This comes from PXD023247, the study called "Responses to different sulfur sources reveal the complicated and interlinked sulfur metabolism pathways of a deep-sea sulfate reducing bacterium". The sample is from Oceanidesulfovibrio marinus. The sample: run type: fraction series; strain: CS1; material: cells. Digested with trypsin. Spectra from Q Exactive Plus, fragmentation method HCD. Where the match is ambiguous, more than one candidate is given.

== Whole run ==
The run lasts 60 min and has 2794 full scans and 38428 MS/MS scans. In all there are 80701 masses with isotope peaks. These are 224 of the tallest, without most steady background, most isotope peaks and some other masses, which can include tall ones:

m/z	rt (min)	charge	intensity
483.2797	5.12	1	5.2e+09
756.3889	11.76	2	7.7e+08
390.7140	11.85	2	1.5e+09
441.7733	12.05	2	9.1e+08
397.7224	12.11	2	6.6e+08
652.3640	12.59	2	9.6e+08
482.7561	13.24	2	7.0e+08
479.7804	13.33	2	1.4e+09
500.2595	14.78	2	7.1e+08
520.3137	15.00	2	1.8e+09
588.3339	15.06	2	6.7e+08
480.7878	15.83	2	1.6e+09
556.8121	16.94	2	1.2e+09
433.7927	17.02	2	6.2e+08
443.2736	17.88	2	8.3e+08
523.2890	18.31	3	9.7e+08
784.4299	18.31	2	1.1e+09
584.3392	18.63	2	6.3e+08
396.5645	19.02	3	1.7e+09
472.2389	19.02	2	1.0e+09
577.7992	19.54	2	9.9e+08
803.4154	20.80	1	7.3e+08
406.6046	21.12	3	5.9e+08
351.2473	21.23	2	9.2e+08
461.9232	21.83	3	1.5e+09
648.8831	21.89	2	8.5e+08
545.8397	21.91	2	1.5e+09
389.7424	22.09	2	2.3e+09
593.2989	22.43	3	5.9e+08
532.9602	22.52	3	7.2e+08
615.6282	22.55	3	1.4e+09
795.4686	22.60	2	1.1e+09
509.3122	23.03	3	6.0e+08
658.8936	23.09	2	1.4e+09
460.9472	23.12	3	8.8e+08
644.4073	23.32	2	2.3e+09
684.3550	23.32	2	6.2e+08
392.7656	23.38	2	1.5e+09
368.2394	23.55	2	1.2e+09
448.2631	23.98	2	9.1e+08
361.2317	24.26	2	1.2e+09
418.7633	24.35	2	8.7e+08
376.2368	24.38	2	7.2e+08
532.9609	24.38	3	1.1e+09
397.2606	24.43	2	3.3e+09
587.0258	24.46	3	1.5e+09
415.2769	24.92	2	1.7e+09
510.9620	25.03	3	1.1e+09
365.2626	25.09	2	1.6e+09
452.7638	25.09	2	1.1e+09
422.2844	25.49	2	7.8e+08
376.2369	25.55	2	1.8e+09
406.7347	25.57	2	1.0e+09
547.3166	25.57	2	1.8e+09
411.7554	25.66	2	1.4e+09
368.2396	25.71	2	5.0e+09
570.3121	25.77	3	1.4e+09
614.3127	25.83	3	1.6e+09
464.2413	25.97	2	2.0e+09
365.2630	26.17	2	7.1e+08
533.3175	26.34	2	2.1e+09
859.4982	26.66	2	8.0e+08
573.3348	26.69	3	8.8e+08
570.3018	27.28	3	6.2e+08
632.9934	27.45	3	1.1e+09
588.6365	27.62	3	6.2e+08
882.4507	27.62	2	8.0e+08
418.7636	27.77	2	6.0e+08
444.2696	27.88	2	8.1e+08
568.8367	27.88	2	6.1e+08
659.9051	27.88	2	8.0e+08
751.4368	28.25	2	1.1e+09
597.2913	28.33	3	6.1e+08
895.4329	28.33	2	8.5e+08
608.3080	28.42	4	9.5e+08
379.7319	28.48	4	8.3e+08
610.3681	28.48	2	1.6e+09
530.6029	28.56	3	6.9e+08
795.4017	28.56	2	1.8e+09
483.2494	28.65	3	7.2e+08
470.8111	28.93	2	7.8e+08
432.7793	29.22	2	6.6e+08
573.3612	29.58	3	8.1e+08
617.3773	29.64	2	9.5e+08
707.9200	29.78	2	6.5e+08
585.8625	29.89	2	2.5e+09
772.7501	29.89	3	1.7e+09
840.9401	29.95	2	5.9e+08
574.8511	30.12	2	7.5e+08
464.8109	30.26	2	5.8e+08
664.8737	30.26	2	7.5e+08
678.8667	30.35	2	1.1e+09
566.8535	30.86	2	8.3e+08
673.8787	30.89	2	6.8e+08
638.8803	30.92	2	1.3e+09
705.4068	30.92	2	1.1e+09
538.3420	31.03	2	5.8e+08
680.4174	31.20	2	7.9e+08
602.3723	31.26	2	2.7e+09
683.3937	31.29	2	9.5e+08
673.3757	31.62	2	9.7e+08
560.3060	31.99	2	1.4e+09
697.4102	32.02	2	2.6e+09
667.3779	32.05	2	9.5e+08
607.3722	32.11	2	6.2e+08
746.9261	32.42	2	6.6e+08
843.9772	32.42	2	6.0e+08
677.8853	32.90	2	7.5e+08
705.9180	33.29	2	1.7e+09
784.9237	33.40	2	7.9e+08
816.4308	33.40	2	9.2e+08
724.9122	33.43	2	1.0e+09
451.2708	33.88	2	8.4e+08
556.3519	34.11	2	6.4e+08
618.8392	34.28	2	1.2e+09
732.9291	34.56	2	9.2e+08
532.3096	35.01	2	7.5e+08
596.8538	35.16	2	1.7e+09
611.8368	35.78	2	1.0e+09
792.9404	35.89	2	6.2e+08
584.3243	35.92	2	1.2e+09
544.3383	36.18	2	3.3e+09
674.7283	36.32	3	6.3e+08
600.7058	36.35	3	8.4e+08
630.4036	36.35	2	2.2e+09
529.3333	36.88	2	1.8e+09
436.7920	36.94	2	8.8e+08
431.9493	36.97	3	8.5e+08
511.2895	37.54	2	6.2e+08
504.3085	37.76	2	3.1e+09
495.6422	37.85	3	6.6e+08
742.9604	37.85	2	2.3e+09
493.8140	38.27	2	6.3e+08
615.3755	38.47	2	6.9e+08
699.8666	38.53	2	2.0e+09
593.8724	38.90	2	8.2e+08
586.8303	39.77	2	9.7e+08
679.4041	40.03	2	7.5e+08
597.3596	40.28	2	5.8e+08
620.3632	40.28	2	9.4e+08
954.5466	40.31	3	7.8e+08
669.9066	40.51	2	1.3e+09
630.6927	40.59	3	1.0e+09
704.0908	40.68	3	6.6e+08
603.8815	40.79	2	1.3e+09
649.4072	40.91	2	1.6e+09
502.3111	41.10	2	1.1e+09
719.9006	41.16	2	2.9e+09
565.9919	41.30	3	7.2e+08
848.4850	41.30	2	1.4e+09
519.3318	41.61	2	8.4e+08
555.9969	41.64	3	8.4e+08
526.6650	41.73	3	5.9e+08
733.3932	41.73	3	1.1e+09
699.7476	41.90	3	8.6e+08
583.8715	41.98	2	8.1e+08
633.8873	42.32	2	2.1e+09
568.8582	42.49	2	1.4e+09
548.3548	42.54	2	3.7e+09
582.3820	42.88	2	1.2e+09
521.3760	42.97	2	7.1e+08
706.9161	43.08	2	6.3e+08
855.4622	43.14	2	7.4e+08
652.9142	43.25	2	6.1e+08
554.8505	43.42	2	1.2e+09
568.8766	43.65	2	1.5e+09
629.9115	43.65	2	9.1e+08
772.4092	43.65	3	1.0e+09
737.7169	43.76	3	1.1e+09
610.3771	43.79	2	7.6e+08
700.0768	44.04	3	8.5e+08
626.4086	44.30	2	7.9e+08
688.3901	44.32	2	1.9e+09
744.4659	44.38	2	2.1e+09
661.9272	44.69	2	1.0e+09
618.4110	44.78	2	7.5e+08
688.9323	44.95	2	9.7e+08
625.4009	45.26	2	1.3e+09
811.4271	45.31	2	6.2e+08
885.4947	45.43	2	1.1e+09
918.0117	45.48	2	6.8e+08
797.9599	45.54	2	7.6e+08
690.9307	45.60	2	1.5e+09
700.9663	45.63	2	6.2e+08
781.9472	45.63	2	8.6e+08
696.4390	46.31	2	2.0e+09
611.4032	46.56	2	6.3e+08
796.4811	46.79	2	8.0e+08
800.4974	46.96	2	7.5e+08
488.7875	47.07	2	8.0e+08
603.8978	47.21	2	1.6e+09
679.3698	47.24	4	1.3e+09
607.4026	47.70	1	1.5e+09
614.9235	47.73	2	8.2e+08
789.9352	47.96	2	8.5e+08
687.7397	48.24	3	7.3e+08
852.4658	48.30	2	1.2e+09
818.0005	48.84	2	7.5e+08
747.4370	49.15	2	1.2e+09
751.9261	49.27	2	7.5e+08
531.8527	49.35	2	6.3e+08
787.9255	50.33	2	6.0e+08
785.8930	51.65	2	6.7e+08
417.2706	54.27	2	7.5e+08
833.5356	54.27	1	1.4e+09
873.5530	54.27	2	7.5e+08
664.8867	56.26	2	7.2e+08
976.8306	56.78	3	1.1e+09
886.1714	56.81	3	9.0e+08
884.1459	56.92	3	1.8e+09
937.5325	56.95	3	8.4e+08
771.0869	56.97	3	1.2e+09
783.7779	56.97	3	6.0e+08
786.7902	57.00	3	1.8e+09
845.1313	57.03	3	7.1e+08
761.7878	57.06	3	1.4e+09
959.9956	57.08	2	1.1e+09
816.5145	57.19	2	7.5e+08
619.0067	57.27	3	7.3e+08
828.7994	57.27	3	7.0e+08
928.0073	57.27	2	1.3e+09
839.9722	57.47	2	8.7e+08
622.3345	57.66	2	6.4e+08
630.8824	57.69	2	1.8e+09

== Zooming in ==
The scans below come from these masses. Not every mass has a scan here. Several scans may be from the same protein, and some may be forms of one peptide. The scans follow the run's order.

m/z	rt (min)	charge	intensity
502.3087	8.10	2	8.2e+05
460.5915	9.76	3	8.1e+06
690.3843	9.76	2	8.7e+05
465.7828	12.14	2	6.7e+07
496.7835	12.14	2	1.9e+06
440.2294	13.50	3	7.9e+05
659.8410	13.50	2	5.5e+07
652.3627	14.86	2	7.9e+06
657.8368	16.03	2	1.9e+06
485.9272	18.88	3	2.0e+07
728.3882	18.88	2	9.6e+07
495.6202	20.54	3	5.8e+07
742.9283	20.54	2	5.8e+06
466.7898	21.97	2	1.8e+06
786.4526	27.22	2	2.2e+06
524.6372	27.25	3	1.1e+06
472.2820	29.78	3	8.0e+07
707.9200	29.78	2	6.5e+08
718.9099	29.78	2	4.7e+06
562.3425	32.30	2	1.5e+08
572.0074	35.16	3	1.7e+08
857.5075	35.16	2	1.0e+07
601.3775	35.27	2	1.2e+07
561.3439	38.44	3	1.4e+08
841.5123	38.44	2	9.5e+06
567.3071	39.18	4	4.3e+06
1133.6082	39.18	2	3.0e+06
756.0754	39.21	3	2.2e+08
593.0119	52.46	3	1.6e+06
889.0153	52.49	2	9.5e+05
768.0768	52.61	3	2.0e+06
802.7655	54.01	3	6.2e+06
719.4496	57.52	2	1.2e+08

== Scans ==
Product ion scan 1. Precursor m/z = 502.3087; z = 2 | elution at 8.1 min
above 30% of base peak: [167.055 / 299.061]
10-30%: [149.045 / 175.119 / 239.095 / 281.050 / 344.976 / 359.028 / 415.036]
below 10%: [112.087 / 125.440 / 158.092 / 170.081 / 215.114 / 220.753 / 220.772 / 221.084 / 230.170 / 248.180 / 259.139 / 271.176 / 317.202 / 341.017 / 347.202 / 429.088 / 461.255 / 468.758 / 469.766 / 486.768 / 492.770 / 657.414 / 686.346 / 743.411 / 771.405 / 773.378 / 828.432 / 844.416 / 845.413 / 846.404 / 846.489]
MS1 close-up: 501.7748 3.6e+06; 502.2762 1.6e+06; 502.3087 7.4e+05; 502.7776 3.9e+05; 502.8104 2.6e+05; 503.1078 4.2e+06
Call: (tmt)-SILNTAR
Match probability: 25%
Next best: K(tmt)GLEATR [10%]; (tmt)-KGLEATR [10%]
Explained peaks under the best match: 112.087 -> imm R-NH3, 158.092 -> y1-NH3, 175.119 -> y1, 230.170 -> intact tag, 317.202 -> b1, 347.202 -> y3, 461.255 -> y4, 657.414 -> b4

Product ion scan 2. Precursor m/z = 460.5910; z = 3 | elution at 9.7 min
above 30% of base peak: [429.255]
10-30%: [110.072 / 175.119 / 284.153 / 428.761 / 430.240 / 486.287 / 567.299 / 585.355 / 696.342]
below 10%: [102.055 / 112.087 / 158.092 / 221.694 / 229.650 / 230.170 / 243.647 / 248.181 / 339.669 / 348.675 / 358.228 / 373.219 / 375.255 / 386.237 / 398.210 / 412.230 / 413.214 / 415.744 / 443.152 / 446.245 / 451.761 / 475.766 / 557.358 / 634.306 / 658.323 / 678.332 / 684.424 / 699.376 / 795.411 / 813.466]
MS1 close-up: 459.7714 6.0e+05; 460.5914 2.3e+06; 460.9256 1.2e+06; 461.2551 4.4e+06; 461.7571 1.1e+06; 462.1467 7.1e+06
Call: (tmt)-AGQVVEHGPTR
Match probability: 99%
Source protein: ABC transporter ATP-binding protein (E8L03_05595, A0ABX6NCV2)
Explained peaks: 102.055 -> imm E, 110.072 -> imm H, 112.087 -> imm R-NH3, 158.092 -> y1-NH3, 175.119 -> y1, 230.170 -> intact tag, 284.153 -> y5++, 339.669 -> y6-H2O++, 348.675 -> y6++, 358.228 -> b2, 373.219 -> y3, 398.210 -> y7++, 412.230 -> y4-H2O, 413.214 -> y4-NH3, 430.240 -> y4, 475.766 -> b7++, 486.287 -> b3, 557.358 -> a4, 567.299 -> y5, 585.355 -> b4, 678.332 -> y6-H2O, 684.424 -> b5, 696.342 -> y6, 795.411 -> y7, 813.466 -> b6

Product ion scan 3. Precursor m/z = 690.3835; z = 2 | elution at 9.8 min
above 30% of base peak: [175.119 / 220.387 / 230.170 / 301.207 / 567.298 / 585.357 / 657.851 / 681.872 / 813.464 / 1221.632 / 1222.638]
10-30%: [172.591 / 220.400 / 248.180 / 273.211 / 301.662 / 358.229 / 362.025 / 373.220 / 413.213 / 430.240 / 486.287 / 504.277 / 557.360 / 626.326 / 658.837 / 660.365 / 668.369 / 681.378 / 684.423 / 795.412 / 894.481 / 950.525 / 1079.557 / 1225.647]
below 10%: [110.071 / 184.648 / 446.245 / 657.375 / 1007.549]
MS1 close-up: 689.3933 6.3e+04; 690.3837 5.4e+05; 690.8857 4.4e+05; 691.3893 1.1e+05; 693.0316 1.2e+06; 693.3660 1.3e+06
Same neutral mass as scan 2, at another charge and at about the same time. Shared peaks include scan 2's b4, b5, b6, y1, y3, y4, y5 and y7.
Call: (tmt)-AGQVVEHGPTR
Match probability: 99%
Source protein: ABC transporter ATP-binding protein (E8L03_05595, A0ABX6NCV2)
Explained peaks: 110.071 -> imm H, 175.119 -> y1, 230.170 -> intact tag, 273.211 -> a1, 301.207 -> b1, 358.229 -> b2, 373.220 -> y3, 413.213 -> y4-NH3, 430.240 -> y4, 486.287 -> b3, 504.277 -> b8++, 557.360 -> a4, 567.298 -> y5, 585.357 -> b4, 681.378 -> p-H2O++, 681.872 -> p-NH3++, 684.423 -> b5, 795.412 -> y7, 813.464 -> b6, 894.481 -> y8, 950.525 -> b7, 1007.549 -> b8, 1079.557 -> y10

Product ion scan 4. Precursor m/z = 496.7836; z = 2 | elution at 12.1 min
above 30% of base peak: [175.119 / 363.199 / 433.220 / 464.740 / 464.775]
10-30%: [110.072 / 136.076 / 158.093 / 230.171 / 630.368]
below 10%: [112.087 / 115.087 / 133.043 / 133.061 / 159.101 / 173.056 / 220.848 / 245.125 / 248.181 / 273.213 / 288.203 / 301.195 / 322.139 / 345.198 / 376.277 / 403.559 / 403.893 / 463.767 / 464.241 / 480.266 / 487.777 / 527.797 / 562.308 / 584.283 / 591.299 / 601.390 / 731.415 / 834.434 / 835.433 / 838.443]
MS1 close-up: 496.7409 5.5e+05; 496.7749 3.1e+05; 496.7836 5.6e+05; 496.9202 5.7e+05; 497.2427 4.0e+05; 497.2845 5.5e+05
Call: (tmt)-ATLDTSR
Match probability: 95%
Source protein: HAMP domain-containing protein (E8L03_08445, A0ABX6NED7)
Explained peaks: 112.087 -> imm R-NH3, 158.093 -> y1-NH3, 175.119 -> y1, 230.171 -> intact tag, 245.125 -> y2-NH3, 273.213 -> a1, 363.199 -> y3, 487.777 -> p-H2O++, 630.368 -> b4, 731.415 -> b5

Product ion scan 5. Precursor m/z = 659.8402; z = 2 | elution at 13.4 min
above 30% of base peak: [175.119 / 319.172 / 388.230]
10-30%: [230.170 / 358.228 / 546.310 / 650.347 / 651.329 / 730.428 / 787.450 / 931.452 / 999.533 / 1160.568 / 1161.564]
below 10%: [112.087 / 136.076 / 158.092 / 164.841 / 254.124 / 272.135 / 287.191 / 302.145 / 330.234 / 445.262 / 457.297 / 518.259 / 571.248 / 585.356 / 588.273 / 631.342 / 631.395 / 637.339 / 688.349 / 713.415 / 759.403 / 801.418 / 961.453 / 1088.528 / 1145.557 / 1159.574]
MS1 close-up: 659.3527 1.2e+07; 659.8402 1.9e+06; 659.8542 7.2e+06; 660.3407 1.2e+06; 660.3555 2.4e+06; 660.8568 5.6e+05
Call: (tmt)-QC(cam)IGAGDVNR
Match probability: 99%
Source protein: Pyridine nucleotide-disulfide oxidoreductase (E8L03_03750, A0ABX6NCM5)
Explained peaks: 112.087 -> imm R-NH3, 158.092 -> y1-NH3, 175.119 -> y1, 230.170 -> intact tag, 272.135 -> y2-NH3, 330.234 -> a1, 358.228 -> b1, 388.230 -> y3, 518.259 -> b2, 631.342 -> b3, 651.329 -> p-NH3++, 759.403 -> b5, 801.418 -> y8, 931.452 -> b7, 961.453 -> y9

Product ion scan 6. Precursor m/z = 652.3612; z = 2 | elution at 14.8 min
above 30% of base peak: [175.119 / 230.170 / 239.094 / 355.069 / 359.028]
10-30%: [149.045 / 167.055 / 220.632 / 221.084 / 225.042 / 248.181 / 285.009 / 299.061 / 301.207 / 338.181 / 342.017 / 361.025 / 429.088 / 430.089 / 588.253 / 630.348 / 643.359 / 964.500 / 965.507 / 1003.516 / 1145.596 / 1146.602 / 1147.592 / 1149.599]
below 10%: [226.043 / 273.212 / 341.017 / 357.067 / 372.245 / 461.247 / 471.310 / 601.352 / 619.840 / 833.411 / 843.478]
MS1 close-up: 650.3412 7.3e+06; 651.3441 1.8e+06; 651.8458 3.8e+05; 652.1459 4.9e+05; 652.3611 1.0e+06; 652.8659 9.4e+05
Call: (tmt)-ATAQLENTAR
Match probability: 60%
Source protein: Large ribosomal subunit protein uL29 (rpmC, A0A6P1ZGC1), if the peptide is right
Explained peaks: 175.119 -> y1, 230.170 -> intact tag, 273.212 -> a1, 301.207 -> b1, 461.247 -> y4, 601.352 -> b4, 643.359 -> p-H2O++, 843.478 -> b6, 1003.516 -> y9

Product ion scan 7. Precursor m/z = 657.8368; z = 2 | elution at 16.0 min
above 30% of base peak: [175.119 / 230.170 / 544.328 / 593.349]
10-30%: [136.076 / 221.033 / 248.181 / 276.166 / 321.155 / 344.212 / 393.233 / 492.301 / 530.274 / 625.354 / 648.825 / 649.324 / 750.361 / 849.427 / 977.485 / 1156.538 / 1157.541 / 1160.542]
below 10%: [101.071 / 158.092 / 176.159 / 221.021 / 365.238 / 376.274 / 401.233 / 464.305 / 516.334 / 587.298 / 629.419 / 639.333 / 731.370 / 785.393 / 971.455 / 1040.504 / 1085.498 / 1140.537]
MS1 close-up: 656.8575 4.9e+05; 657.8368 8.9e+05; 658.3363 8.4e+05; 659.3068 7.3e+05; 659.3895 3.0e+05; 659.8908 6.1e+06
Call: (tmt)-NGEGYVQYR
Match probability: 99%
Source protein: HAMP domain-containing protein (E8L03_08445, A0ABX6NED7)
Explained peaks: 101.071 -> imm Q, 136.076 -> imm Y, 158.092 -> y1-NH3, 175.119 -> y1, 230.170 -> intact tag, 321.155 -> y2-NH3, 344.212 -> b1, 401.233 -> b2, 530.274 -> b3, 587.298 -> b4, 648.825 -> p-H2O++, 649.324 -> p-NH3++, 750.361 -> b5, 785.393 -> y6, 849.427 -> b6, 971.455 -> y8, 977.485 -> b7, 1140.537 -> b8

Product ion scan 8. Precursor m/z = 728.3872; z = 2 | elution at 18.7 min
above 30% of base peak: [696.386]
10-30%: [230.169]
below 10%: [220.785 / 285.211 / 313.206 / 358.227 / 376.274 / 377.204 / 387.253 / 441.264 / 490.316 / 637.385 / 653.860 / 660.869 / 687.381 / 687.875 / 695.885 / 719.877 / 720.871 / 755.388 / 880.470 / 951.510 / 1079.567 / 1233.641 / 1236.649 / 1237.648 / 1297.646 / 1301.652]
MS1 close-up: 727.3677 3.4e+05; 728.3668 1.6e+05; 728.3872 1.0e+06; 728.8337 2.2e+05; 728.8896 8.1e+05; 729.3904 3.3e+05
Call: (tmt)-M(ox)QANEFNK(tmt)
Match probability: 90%
Source protein: Large ribosomal subunit protein uL29 (rpmC, A0A6P1ZGC1)
Explained peaks: 230.169 -> intact tag, 376.274 -> y1, 377.204 -> b1, 441.264 -> b2-CH4SO, 490.316 -> y2, 637.385 -> y3, 696.386 -> p-CH4SO++, 719.877 -> p-NH3++, 755.388 -> b5-CH4SO, 880.470 -> y5, 951.510 -> y6, 1079.567 -> y7

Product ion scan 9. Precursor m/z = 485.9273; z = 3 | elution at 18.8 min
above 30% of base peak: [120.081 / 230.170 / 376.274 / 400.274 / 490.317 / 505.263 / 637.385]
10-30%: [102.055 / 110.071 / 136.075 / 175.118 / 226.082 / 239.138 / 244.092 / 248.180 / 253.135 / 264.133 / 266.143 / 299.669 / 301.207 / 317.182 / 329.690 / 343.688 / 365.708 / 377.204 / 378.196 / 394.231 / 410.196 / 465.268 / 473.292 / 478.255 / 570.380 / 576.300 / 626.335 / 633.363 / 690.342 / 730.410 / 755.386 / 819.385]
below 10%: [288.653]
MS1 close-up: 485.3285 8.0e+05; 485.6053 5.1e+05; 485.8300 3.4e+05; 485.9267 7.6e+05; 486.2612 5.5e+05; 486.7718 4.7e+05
Same neutral mass as scan 8, at another charge and at about the same time. The peaks in common include that scan's b1, y1, y2 and y3.
Call: (tmt)-M(ox)QANEFNK(tmt)
Match probability: 99%
Source protein: Large ribosomal subunit protein uL29 (rpmC, A0A6P1ZGC1)
Explained peaks: 102.055 -> imm E, 120.081 -> imm F, 226.082 -> NE-H2O internal, 230.170 -> intact tag, 244.092 -> NE internal, 376.274 -> y1, 377.204 -> b1, 473.292 -> y2-NH3, 490.317 -> y2, 505.263 -> b2, 576.300 -> b3, 637.385 -> y3, 690.342 -> b4, 755.386 -> b5-CH4SO, 819.385 -> b5

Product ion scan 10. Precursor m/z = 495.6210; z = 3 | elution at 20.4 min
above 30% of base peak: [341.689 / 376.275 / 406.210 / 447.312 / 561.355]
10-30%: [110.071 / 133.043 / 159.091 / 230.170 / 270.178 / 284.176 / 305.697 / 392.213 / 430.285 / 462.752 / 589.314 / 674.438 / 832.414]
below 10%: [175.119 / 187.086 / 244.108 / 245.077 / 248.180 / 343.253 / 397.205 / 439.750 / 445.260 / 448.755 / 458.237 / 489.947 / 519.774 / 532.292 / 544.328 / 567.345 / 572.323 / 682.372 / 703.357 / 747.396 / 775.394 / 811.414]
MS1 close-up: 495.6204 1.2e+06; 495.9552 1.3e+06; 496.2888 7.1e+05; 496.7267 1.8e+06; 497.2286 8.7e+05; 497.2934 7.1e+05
Call: (tmt)-LSHDELNAK(tmt)
Match probability: 99%
Source protein: Large ribosomal subunit protein uL29 (rpmC, A0A6P1ZGC1)
Explained peaks: 110.071 -> imm H, 230.170 -> intact tag, 245.077 -> DE internal, 284.176 -> b3++, 341.689 -> b4++, 343.253 -> b1, 376.275 -> y1, 397.205 -> b5-H2O++, 406.210 -> b5++, 430.285 -> b2, 447.312 -> y2, 462.752 -> b6++, 489.947 -> p-NH3+++, 519.774 -> b7++, 544.328 -> y3-NH3, 561.355 -> y3, 567.345 -> b3, 674.438 -> y4, 682.372 -> b4, 811.414 -> b5

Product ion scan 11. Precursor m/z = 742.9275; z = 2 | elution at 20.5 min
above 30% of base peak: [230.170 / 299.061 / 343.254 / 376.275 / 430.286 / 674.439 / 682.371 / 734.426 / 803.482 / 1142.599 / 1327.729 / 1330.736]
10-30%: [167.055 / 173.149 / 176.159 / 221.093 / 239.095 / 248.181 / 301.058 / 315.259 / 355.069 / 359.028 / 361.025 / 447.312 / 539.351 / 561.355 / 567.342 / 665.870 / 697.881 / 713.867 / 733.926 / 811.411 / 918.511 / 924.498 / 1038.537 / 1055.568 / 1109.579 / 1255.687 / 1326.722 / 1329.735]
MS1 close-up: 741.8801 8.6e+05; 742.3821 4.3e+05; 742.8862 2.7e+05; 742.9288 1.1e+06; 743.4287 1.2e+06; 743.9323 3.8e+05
Same neutral mass as scan 10, at another charge and at about the same time. Recurring here: that scan's b2, b3, b4, b5, y1, y2, y3 and y4.
Call: (tmt)-LSHDELNAK(tmt)
Match probability: 99%
Source protein: Large ribosomal subunit protein uL29 (rpmC, A0A6P1ZGC1)
Explained peaks: 230.170 -> intact tag, 315.259 -> a1, 343.254 -> b1, 376.275 -> y1, 430.286 -> b2, 447.312 -> y2, 539.351 -> a3, 561.355 -> y3, 567.342 -> b3, 674.439 -> y4, 682.371 -> b4, 733.926 -> p-H2O++, 734.426 -> p-H2O++ isotope, 803.482 -> y5, 811.411 -> b5, 918.511 -> y6, 924.498 -> b6, 1038.537 -> b7, 1055.568 -> y7, 1109.579 -> b8, 1142.599 -> y8

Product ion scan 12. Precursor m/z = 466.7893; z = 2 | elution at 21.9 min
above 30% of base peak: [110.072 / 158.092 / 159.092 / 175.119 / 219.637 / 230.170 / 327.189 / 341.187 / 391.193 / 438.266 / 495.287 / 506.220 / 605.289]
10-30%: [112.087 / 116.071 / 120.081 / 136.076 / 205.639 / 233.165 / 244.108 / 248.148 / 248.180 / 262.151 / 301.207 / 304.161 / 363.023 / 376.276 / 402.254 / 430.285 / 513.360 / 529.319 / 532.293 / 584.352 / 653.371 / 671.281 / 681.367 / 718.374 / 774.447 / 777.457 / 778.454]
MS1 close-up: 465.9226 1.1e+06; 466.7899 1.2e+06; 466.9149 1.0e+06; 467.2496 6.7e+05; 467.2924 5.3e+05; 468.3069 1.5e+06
Call: (tmt)-GLLSTGR
Match probability: 30%
Source protein: Uncharacterized protein (E8L03_06540, A0ABX6NE72), if the peptide is right
Explained peaks: 112.087 -> imm R-NH3, 158.092 -> y1-NH3, 175.119 -> y1, 230.170 -> intact tag, 513.360 -> b3
Probable co-eluting peptide: (tmt)-AHGWIVDSER (3+), giving 304.161 -> y2, 391.193 -> y3, 438.266 -> b2, 495.287 -> b3, 506.220 -> y4, 605.289 -> y5, 681.367 -> b4, 718.374 -> y6

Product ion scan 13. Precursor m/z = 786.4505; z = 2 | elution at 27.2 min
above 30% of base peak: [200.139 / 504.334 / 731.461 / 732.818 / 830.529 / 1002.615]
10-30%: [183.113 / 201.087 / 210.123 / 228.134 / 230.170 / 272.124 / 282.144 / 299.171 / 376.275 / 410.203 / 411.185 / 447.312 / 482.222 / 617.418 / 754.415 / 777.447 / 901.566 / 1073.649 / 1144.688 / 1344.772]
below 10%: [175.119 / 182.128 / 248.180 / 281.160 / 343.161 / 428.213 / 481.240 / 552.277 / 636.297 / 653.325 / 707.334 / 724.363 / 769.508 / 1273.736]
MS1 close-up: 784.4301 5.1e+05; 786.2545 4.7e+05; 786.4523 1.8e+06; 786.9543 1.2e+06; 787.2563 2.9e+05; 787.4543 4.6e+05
Call: QVAEAATAVNLGAK(tmt)
Match probability: 99%
Source protein: Pyridine nucleotide-disulfide oxidoreductase (E8L03_03750, A0ABX6NCM5)
Explained peaks: 200.139 -> a2, 201.087 -> AE internal, 210.123 -> b2-H2O, 228.134 -> b2, 230.170 -> intact tag, 272.124 -> AEA internal, 281.160 -> b3-H2O, 282.144 -> b3-NH3, 299.171 -> b3, 343.161 -> AEAA internal, 376.275 -> y1, 410.203 -> b4-H2O, 411.185 -> b4-NH3, 428.213 -> b4, 447.312 -> y2, 481.240 -> b5-H2O, 482.222 -> b5-NH3, 504.334 -> y3, 552.277 -> b6-H2O, 617.418 -> y4, 653.325 -> b7-H2O, 724.363 -> b8-H2O, 731.461 -> y5, 777.447 -> p-H2O++, 830.529 -> y6, 901.566 -> y7, 1002.615 -> y8, 1073.649 -> y9, 1144.688 -> y10, 1273.736 -> y11, 1344.772 -> y12

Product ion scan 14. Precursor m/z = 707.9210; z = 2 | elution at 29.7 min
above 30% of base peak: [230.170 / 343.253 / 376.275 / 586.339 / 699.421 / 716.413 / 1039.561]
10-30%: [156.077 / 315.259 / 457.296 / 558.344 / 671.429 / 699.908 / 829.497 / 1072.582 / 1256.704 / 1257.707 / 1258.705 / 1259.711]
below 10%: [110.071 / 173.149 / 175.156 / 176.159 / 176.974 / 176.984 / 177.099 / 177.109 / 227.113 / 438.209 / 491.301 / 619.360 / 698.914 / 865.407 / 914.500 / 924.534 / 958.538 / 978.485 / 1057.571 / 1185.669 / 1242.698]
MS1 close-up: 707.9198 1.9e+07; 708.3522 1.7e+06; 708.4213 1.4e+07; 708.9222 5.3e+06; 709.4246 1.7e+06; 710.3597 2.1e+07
Call: (tmt)-LNELPQDK(tmt)
Match probability: 99%
Source protein: Pyridine nucleotide-disulfide oxidoreductase (E8L03_03750, A0ABX6NCM5)
Explained peaks: 230.170 -> intact tag, 315.259 -> a1, 343.253 -> b1, 376.275 -> y1, 457.296 -> b2, 491.301 -> y2, 558.344 -> a3, 586.339 -> b3, 619.360 -> y3, 671.429 -> a4, 698.914 -> p-H2O++, 699.421 -> b4, 716.413 -> y4, 829.497 -> y5, 924.534 -> b6, 958.538 -> y6, 1039.561 -> b7, 1072.582 -> y7

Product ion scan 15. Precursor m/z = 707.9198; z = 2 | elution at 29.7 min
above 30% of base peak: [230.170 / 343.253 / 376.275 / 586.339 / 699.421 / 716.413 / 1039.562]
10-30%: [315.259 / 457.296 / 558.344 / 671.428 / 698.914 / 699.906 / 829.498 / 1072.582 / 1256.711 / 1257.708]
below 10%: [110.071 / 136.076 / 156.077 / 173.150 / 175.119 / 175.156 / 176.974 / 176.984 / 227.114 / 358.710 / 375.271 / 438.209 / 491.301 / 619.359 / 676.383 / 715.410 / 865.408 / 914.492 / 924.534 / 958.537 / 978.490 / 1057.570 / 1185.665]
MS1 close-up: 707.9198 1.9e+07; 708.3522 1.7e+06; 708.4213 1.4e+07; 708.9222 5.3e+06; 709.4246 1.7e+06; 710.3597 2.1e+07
Same precursor as scan 14 and at about the same time. Shared peaks include that scan's b7, y1, y2, y3, y4, y5, y6 and y7.
Call: (tmt)-LNELPQDK(tmt)
Match probability: 99%
Source protein: Pyridine nucleotide-disulfide oxidoreductase (E8L03_03750, A0ABX6NCM5)
Explained peaks: 230.170 -> intact tag, 315.259 -> a1, 343.253 -> b1, 358.710 -> y4++, 376.275 -> y1, 457.296 -> b2, 491.301 -> y2, 558.344 -> a3, 586.339 -> b3, 619.359 -> y3, 671.428 -> a4, 698.914 -> p-H2O++, 699.421 -> b4, 716.413 -> y4, 829.498 -> y5, 924.534 -> b6, 958.537 -> y6, 1039.562 -> b7, 1072.582 -> y7

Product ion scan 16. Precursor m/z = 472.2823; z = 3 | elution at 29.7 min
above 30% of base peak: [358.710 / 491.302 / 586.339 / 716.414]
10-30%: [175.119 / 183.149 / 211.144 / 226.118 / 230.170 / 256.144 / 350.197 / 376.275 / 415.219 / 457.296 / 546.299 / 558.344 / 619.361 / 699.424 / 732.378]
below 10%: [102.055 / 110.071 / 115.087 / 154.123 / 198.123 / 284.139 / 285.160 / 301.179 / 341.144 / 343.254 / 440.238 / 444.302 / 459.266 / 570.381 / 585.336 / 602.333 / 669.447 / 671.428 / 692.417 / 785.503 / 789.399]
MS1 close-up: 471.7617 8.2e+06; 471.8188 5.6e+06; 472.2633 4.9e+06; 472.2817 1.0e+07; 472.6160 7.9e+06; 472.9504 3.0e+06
The same neutral mass as scan 15, at another charge and at about the same time. Shared peaks include scan 15's b2, b3, b4, y1, y2, y3, y4 and y4++.
Call: (tmt)-LNELPQDK(tmt)
Match probability: 99%
Source protein: Pyridine nucleotide-disulfide oxidoreductase (E8L03_03750, A0ABX6NCM5)
Explained peaks: 102.055 -> imm E, 183.149 -> LP-CO internal, 198.123 -> PQ-CO internal, 211.144 -> LP internal, 226.118 -> PQ internal, 230.170 -> intact tag, 301.179 -> y3-H2O++, 341.144 -> PQD internal, 343.254 -> b1, 350.197 -> y4-NH3++, 358.710 -> y4++, 376.275 -> y1, 457.296 -> b2, 491.302 -> y2, 558.344 -> a3, 586.339 -> b3, 602.333 -> y3-NH3, 619.361 -> y3, 671.428 -> a4, 699.424 -> b4, 716.414 -> y4

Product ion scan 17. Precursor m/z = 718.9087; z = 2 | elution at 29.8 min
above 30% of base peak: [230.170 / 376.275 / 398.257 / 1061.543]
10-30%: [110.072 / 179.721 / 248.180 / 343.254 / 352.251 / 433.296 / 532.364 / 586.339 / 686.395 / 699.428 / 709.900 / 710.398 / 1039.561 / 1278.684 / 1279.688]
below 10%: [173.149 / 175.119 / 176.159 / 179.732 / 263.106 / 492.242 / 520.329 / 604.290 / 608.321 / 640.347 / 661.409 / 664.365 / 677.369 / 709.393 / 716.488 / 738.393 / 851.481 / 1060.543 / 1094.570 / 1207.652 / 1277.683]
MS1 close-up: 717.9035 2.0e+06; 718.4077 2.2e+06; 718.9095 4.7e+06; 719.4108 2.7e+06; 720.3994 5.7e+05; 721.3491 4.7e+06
Call: no reliable match

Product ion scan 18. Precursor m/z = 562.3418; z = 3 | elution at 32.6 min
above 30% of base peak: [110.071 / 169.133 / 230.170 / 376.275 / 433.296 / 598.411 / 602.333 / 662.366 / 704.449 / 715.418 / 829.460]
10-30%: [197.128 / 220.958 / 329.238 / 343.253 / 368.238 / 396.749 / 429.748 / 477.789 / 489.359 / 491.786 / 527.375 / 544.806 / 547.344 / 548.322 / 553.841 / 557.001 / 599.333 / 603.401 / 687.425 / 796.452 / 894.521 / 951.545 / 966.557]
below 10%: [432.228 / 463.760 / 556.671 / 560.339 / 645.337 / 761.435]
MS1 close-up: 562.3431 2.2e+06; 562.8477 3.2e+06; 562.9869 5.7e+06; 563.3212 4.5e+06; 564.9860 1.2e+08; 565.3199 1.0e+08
Call: (tmt)-ILAAHGWTNIK(tmt) picked at isotope +3
Match probability: 90%
Source protein: Pyridine nucleotide-disulfide oxidoreductase (E8L03_03750, A0ABX6NCM5)
Explained peaks: 110.071 -> imm H, 230.170 -> intact tag, 343.253 -> b1, 368.238 -> b5++, 376.275 -> y1, 396.749 -> b6++, 489.359 -> y2, 527.375 -> b3, 598.411 -> b4, 603.401 -> y3, 687.425 -> y4-NH3, 704.449 -> y4

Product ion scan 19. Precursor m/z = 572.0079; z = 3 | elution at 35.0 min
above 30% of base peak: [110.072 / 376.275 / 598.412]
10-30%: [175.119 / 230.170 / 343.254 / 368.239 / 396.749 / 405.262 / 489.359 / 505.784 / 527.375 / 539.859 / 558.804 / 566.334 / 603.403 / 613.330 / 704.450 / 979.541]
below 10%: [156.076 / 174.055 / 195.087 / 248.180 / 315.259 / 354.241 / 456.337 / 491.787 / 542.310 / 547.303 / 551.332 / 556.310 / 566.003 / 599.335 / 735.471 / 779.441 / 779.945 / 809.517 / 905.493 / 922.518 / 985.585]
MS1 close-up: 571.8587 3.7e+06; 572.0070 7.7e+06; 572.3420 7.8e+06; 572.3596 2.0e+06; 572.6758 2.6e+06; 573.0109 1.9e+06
Call: (tmt)-ILAAHGW(diox)TNIK(tmt)
Match probability: 90%
Source protein: Pyridine nucleotide-disulfide oxidoreductase (E8L03_03750, A0ABX6NCM5)
Explained peaks: 110.072 -> imm H, 195.087 -> HG internal, 230.170 -> intact tag, 315.259 -> a1, 343.254 -> b1, 368.239 -> b5++, 376.275 -> y1, 396.749 -> b6++, 456.337 -> b2, 489.359 -> y2, 505.784 -> b7++, 527.375 -> b3, 547.303 -> b8-H2O++, 556.310 -> b8++, 558.804 -> y7++, 566.003 -> p-H2O+++, 566.334 -> p-NH3+++, 598.412 -> b4, 603.403 -> y3, 613.330 -> b9++, 704.450 -> y4, 735.471 -> b5, 905.493 -> y5-NH3, 922.518 -> y5, 979.541 -> y6

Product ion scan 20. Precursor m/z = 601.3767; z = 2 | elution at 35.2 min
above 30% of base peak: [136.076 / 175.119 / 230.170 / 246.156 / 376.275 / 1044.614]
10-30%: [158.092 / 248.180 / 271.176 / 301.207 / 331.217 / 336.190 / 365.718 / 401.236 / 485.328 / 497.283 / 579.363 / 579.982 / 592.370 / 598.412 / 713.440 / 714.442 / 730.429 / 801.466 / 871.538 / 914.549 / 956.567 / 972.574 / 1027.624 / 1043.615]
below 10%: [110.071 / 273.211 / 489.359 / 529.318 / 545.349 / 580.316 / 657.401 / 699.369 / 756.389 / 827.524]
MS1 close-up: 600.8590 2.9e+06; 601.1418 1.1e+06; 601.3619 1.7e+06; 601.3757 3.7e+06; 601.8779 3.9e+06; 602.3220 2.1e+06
Call: (tmt)-TTLGQALLR
Match probability: 99%
Source protein: ABC transporter ATP-binding protein (E8L03_05595, A0ABX6NCV2)
Explained peaks: 158.092 -> y1-NH3, 175.119 -> y1, 230.170 -> intact tag, 271.176 -> y2-NH3, 331.217 -> b1, 545.349 -> b3, 592.370 -> p-H2O++, 657.401 -> y6, 730.429 -> b5, 801.466 -> b6, 871.538 -> y8, 914.549 -> b7

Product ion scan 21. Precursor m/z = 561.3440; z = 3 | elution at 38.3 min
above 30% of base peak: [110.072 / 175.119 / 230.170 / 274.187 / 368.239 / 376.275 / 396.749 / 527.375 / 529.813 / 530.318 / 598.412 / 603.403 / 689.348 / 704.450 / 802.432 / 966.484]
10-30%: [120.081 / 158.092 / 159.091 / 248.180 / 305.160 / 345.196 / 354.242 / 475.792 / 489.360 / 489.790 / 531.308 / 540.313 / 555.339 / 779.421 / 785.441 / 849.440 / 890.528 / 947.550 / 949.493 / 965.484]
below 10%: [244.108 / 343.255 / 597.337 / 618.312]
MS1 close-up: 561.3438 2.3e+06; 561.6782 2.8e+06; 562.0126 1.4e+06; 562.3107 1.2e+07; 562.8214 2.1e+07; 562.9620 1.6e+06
Relative to scan 19, the neutral mass is about 31.99 Da lighter. Recurring here: scan 19's b3, b4, b5++, b6++, y1, y2, y3 and y4. Moved by the same mass, divided by the ion's charge: scan 19's b7++ to 489.790, b8++ to 540.313, b9++ to 597.337, y5 to 890.528, y6 to 947.550.
Call: (tmt)-ILAAHGWTNIK(tmt)
Match probability: 99%
Source protein: Pyridine nucleotide-disulfide oxidoreductase (E8L03_03750, A0ABX6NCM5)
Explained peaks: 110.072 -> imm H, 159.091 -> imm W, 230.170 -> intact tag, 244.108 -> GW internal, 343.255 -> b1, 368.239 -> b5++, 376.275 -> y1, 396.749 -> b6++, 489.360 -> y2, 489.790 -> b7++, 527.375 -> b3, 531.308 -> b8-H2O++, 540.313 -> b8++, 555.339 -> p-H2O+++, 597.337 -> b9++, 598.412 -> b4, 603.403 -> y3, 704.450 -> y4, 890.528 -> y5, 947.550 -> y6

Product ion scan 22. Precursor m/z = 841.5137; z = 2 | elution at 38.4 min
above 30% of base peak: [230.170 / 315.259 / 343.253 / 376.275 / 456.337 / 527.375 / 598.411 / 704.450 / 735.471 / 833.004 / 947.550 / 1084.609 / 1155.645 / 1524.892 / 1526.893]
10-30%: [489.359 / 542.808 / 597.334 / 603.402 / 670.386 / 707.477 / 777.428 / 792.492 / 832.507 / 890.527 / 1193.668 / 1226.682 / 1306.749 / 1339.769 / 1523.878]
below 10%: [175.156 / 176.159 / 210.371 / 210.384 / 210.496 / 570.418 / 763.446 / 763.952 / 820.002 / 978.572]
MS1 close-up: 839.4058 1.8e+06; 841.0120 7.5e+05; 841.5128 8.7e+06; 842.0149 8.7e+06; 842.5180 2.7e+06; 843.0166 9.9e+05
Same neutral mass as scan 21, in a different charge state and at about the same time. Recurring here: scan 21's b4, b9++, y1, y2, y3, y4, y5 and y6.
Call: (tmt)-ILAAHGWTNIK(tmt)
Match probability: 99%
Source protein: Pyridine nucleotide-disulfide oxidoreductase (E8L03_03750, A0ABX6NCM5)
Explained peaks: 230.170 -> intact tag, 315.259 -> a1, 343.253 -> b1, 376.275 -> y1, 456.337 -> b2, 489.359 -> y2, 527.375 -> b3, 542.808 -> y7++, 570.418 -> a4, 597.334 -> b9++, 598.411 -> b4, 603.402 -> y3, 670.386 -> y10++, 704.450 -> y4, 707.477 -> a5, 735.471 -> b5, 792.492 -> b6, 832.507 -> p-H2O++, 833.004 -> p-NH3++, 890.527 -> y5, 947.550 -> y6, 978.572 -> b7, 1084.609 -> y7, 1155.645 -> y8, 1193.668 -> b9, 1226.682 -> y9, 1306.749 -> b10, 1339.769 -> y10

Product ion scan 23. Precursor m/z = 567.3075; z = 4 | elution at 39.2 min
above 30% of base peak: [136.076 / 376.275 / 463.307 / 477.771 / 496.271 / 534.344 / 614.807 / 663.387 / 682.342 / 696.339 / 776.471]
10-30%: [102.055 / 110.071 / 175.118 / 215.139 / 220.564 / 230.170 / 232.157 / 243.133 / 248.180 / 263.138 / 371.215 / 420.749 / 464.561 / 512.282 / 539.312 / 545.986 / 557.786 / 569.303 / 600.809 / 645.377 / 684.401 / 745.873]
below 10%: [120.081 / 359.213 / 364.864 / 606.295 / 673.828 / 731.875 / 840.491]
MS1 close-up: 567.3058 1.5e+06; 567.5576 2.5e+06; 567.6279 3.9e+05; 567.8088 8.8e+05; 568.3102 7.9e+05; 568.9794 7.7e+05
Call: (tmt)-GLFHGVNC(cam)NYVLEASK(tmt)
Match probability: 99%
Source protein: Pyridine nucleotide-disulfide oxidoreductase (E8L03_03750, A0ABX6NCM5)
Explained peaks: 102.055 -> imm E, 110.071 -> imm H, 120.081 -> imm F, 136.076 -> imm Y, 215.139 -> LE-CO internal, 230.170 -> intact tag, 232.157 -> y2++, 243.133 -> LE internal, 263.138 -> YV internal, 371.215 -> b5++, 376.275 -> y1, 420.749 -> b6++, 463.307 -> y2, 477.771 -> b7++, 534.344 -> y3, 557.786 -> b8++, 606.295 -> b9-NH3++, 614.807 -> b9++, 645.377 -> y4-H2O, 663.387 -> y4, 684.401 -> b4, 696.339 -> b10++, 745.873 -> b11++, 776.471 -> y5, 840.491 -> b6

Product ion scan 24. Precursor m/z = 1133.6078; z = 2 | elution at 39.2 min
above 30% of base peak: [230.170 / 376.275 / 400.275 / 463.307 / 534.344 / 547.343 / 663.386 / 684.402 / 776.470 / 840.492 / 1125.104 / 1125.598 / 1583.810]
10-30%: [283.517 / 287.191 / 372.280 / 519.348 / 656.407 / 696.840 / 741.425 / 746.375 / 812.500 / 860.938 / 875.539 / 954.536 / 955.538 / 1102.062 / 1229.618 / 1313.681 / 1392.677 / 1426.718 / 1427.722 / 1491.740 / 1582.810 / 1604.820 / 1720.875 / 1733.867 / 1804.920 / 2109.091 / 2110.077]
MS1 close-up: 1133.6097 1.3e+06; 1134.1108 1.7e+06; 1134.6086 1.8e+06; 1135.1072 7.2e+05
Same neutral mass as scan 23, in a different charge state and at about the same time. The peaks in common include that scan's b4, b6, y1, y2, y3, y4 and y5.
Call: (tmt)-GLFHGVNC(cam)NYVLEASK(tmt)
Match probability: 99%
Source protein: Pyridine nucleotide-disulfide oxidoreductase (E8L03_03750, A0ABX6NCM5)
Explained peaks: 230.170 -> intact tag, 287.191 -> b1, 372.280 -> a2, 376.275 -> y1, 400.275 -> b2, 463.307 -> y2, 519.348 -> a3, 534.344 -> y3, 547.343 -> b3, 656.407 -> a4, 663.386 -> y4, 684.402 -> b4, 741.425 -> b5, 776.470 -> y5, 812.500 -> a6, 840.492 -> b6, 875.539 -> y6, 954.536 -> b7, 1426.718 -> y10, 1427.722 -> y10 isotope, 1582.810 -> y12

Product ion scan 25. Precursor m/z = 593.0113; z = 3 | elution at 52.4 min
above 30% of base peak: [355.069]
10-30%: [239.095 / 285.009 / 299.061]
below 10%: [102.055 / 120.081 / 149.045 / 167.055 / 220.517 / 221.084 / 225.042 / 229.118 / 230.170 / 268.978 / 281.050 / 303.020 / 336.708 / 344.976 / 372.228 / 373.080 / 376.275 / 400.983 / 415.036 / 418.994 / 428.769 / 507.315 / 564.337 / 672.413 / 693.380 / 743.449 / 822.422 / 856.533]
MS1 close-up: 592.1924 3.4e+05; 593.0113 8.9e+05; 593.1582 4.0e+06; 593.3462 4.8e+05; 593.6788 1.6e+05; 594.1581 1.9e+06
Call: (tmt)-LTVEAIVEEGMK(tmt)
Match probability: 99%
Source protein: ABC transporter ATP-binding protein (E8L03_05595, A0ABX6NCV2)
Explained peaks: 102.055 -> imm E, 230.170 -> intact tag, 376.275 -> y1, 507.315 -> y2, 564.337 -> y3, 672.413 -> b4, 693.380 -> y4, 743.449 -> b5, 822.422 -> y5, 856.533 -> b6

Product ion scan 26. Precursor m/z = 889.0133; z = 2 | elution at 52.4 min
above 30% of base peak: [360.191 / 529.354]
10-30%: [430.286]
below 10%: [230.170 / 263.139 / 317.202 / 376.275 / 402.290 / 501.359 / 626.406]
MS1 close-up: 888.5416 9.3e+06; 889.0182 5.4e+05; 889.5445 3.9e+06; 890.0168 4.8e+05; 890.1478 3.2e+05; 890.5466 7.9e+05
Call: (tmt)-LTVEAIVEEGMK(tmt)
Match probability: 60%
Source protein: ABC transporter ATP-binding protein (E8L03_05595, A0ABX6NCV2), if the peptide is right
Explained peaks: 230.170 -> intact tag, 376.275 -> y1

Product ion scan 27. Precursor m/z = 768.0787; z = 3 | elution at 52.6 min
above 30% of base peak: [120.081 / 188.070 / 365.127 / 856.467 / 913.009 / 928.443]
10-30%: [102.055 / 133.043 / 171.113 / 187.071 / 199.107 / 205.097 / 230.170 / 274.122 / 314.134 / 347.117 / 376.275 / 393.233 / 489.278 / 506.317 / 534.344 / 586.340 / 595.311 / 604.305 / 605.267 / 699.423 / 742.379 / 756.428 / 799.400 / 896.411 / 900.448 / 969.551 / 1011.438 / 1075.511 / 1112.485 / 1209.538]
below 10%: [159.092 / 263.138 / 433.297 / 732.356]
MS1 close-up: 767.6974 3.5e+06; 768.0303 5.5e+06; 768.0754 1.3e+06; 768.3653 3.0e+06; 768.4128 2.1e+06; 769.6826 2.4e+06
Call: (tmt)-LNELPQDK(tmt)DAEILC(cam)W
Match probability: 99%
Source protein: Pyridine nucleotide-disulfide oxidoreductase (E8L03_03750, A0ABX6NCM5)
Explained peaks: 102.055 -> imm E, 133.043 -> imm C(cam), 159.092 -> imm W, 205.097 -> y1, 230.170 -> intact tag, 347.117 -> y2-H2O, 365.127 -> y2, 586.340 -> b3, 699.423 -> b4, 756.428 -> b9++, 856.467 -> b11++, 913.009 -> b12++, 969.551 -> b13++

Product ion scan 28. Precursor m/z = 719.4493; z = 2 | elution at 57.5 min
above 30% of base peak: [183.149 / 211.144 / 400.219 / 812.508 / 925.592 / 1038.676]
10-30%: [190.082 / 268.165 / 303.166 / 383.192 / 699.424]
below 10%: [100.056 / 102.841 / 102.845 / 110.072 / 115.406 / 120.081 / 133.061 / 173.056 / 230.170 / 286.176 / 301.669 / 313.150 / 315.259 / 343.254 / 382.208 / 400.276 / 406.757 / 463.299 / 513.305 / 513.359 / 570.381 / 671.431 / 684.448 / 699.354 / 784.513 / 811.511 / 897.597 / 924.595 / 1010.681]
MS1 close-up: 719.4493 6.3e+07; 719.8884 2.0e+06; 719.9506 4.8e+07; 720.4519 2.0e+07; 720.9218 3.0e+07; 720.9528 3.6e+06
Call: (tmt)-IGIGEILIPLGN
Match probability: 99%
Source protein: Pyridine nucleotide-disulfide oxidoreductase (E8L03_03750, A0ABX6NCM5)
Explained peaks: 133.061 -> y1, 173.056 -> y2-NH3, 183.149 -> IP-CO internal, 190.082 -> y2, 211.144 -> IP internal, 230.170 -> intact tag, 268.165 -> PLG internal, 303.166 -> y3, 315.259 -> a1, 343.254 -> b1, 382.208 -> y4-H2O, 383.192 -> y4-NH3, 400.219 -> y4, 400.276 -> b2, 513.305 -> y5, 513.359 -> b3, 570.381 -> b4, 671.431 -> a5, 699.424 -> b5, 784.513 -> a6, 812.508 -> b6, 897.597 -> a7, 925.592 -> b7, 1010.681 -> a8, 1038.676 -> b8

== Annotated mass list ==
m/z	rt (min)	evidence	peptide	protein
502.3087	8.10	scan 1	(tmt)-SILNTAR (only a guess)	-
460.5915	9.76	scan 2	(tmt)-AGQVVEHGPTR	ABC transporter ATP-binding protein (A0ABX6NCV2)
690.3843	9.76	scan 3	(tmt)-AGQVVEHGPTR	ABC transporter ATP-binding protein (A0ABX6NCV2)
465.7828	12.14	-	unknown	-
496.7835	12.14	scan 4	(tmt)-ATLDTSR	HAMP domain-containing protein (A0ABX6NED7)
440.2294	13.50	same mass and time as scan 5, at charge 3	(tmt)-QC(cam)IGAGDVNR	Pyridine nucleotide-disulfide oxidoreductase (A0ABX6NCM5)
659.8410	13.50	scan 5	(tmt)-QC(cam)IGAGDVNR	Pyridine nucleotide-disulfide oxidoreductase (A0ABX6NCM5)
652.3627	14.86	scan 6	(tmt)-ATAQLENTAR (uncertain)	rpmC, if the peptide is right
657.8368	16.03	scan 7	(tmt)-NGEGYVQYR	HAMP domain-containing protein (A0ABX6NED7)
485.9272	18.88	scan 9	(tmt)-M(ox)QANEFNK(tmt)	rpmC
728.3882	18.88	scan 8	(tmt)-M(ox)QANEFNK(tmt)	rpmC
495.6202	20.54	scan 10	(tmt)-LSHDELNAK(tmt)	rpmC
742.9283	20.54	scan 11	(tmt)-LSHDELNAK(tmt)	rpmC
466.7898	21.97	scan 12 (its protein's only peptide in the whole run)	(tmt)-GLLSTGR (only a guess)	Uncharacterized protein (A0ABX6NE72), if the peptide is right (rests on one peptide)
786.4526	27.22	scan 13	QVAEAATAVNLGAK(tmt)	Pyridine nucleotide-disulfide oxidoreductase (A0ABX6NCM5)
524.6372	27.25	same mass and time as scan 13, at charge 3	QVAEAATAVNLGAK(tmt)	Pyridine nucleotide-disulfide oxidoreductase (A0ABX6NCM5)
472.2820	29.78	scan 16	(tmt)-LNELPQDK(tmt)	Pyridine nucleotide-disulfide oxidoreductase (A0ABX6NCM5)
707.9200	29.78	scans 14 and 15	(tmt)-LNELPQDK(tmt)	Pyridine nucleotide-disulfide oxidoreductase (A0ABX6NCM5)
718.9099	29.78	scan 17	unknown	-
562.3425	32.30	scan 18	(tmt)-ILAAHGWTNIK(tmt) picked at isotope +3	Pyridine nucleotide-disulfide oxidoreductase (A0ABX6NCM5)
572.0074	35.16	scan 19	(tmt)-ILAAHGW(diox)TNIK(tmt)	Pyridine nucleotide-disulfide oxidoreductase (A0ABX6NCM5)
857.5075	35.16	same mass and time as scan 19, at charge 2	(tmt)-ILAAHGW(diox)TNIK(tmt)	Pyridine nucleotide-disulfide oxidoreductase (A0ABX6NCM5)
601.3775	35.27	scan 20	(tmt)-TTLGQALLR	ABC transporter ATP-binding protein (A0ABX6NCV2)
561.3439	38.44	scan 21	(tmt)-ILAAHGWTNIK(tmt)	Pyridine nucleotide-disulfide oxidoreductase (A0ABX6NCM5)
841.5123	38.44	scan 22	(tmt)-ILAAHGWTNIK(tmt)	Pyridine nucleotide-disulfide oxidoreductase (A0ABX6NCM5)
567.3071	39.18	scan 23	(tmt)-GLFHGVNC(cam)NYVLEASK(tmt)	Pyridine nucleotide-disulfide oxidoreductase (A0ABX6NCM5)
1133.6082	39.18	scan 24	(tmt)-GLFHGVNC(cam)NYVLEASK(tmt)	Pyridine nucleotide-disulfide oxidoreductase (A0ABX6NCM5)
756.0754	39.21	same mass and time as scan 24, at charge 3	(tmt)-GLFHGVNC(cam)NYVLEASK(tmt)	Pyridine nucleotide-disulfide oxidoreductase (A0ABX6NCM5)
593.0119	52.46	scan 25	(tmt)-LTVEAIVEEGMK(tmt)	ABC transporter ATP-binding protein (A0ABX6NCV2)
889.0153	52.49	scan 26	(tmt)-LTVEAIVEEGMK(tmt) (uncertain)	ABC transporter ATP-binding protein (A0ABX6NCV2), if the peptide is right
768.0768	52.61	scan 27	(tmt)-LNELPQDK(tmt)DAEILC(cam)W	Pyridine nucleotide-disulfide oxidoreductase (A0ABX6NCM5)
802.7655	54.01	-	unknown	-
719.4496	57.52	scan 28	(tmt)-IGIGEILIPLGN	Pyridine nucleotide-disulfide oxidoreductase (A0ABX6NCM5)

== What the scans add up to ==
- Scans 2, 3, 20 and 25: 3 peptides of ABC transporter ATP-binding protein (E8L03_05595, A0ABX6NCV2). These scans cover residues 325-333, 378-389 and 498-508 of its 540 residues. Scan 26 may belong here too.
- Scans 4 and 7: 2 peptides of HAMP domain-containing protein (E8L03_08445, A0ABX6NED7). These scans cover residues 138-146 and 367-373 of its 580 residues.
- Scans 5, 13, 14, 15, 16, 18, 19, 21, 22, 23, 24, 27 and 28: 7 peptides of Pyridine nucleotide-disulfide oxidoreductase (E8L03_03750, A0ABX6NCM5). These scans cover residues 402-425, 460-475, 496-507, 512-526 and 539-549 of its 564 residues.
- Scans 8, 9, 10 and 11: 2 peptides of Large ribosomal subunit protein uL29 (rpmC, A0A6P1ZGC1). These scans cover residues 1-17 of its 64 residues. Scan 6 may belong here too.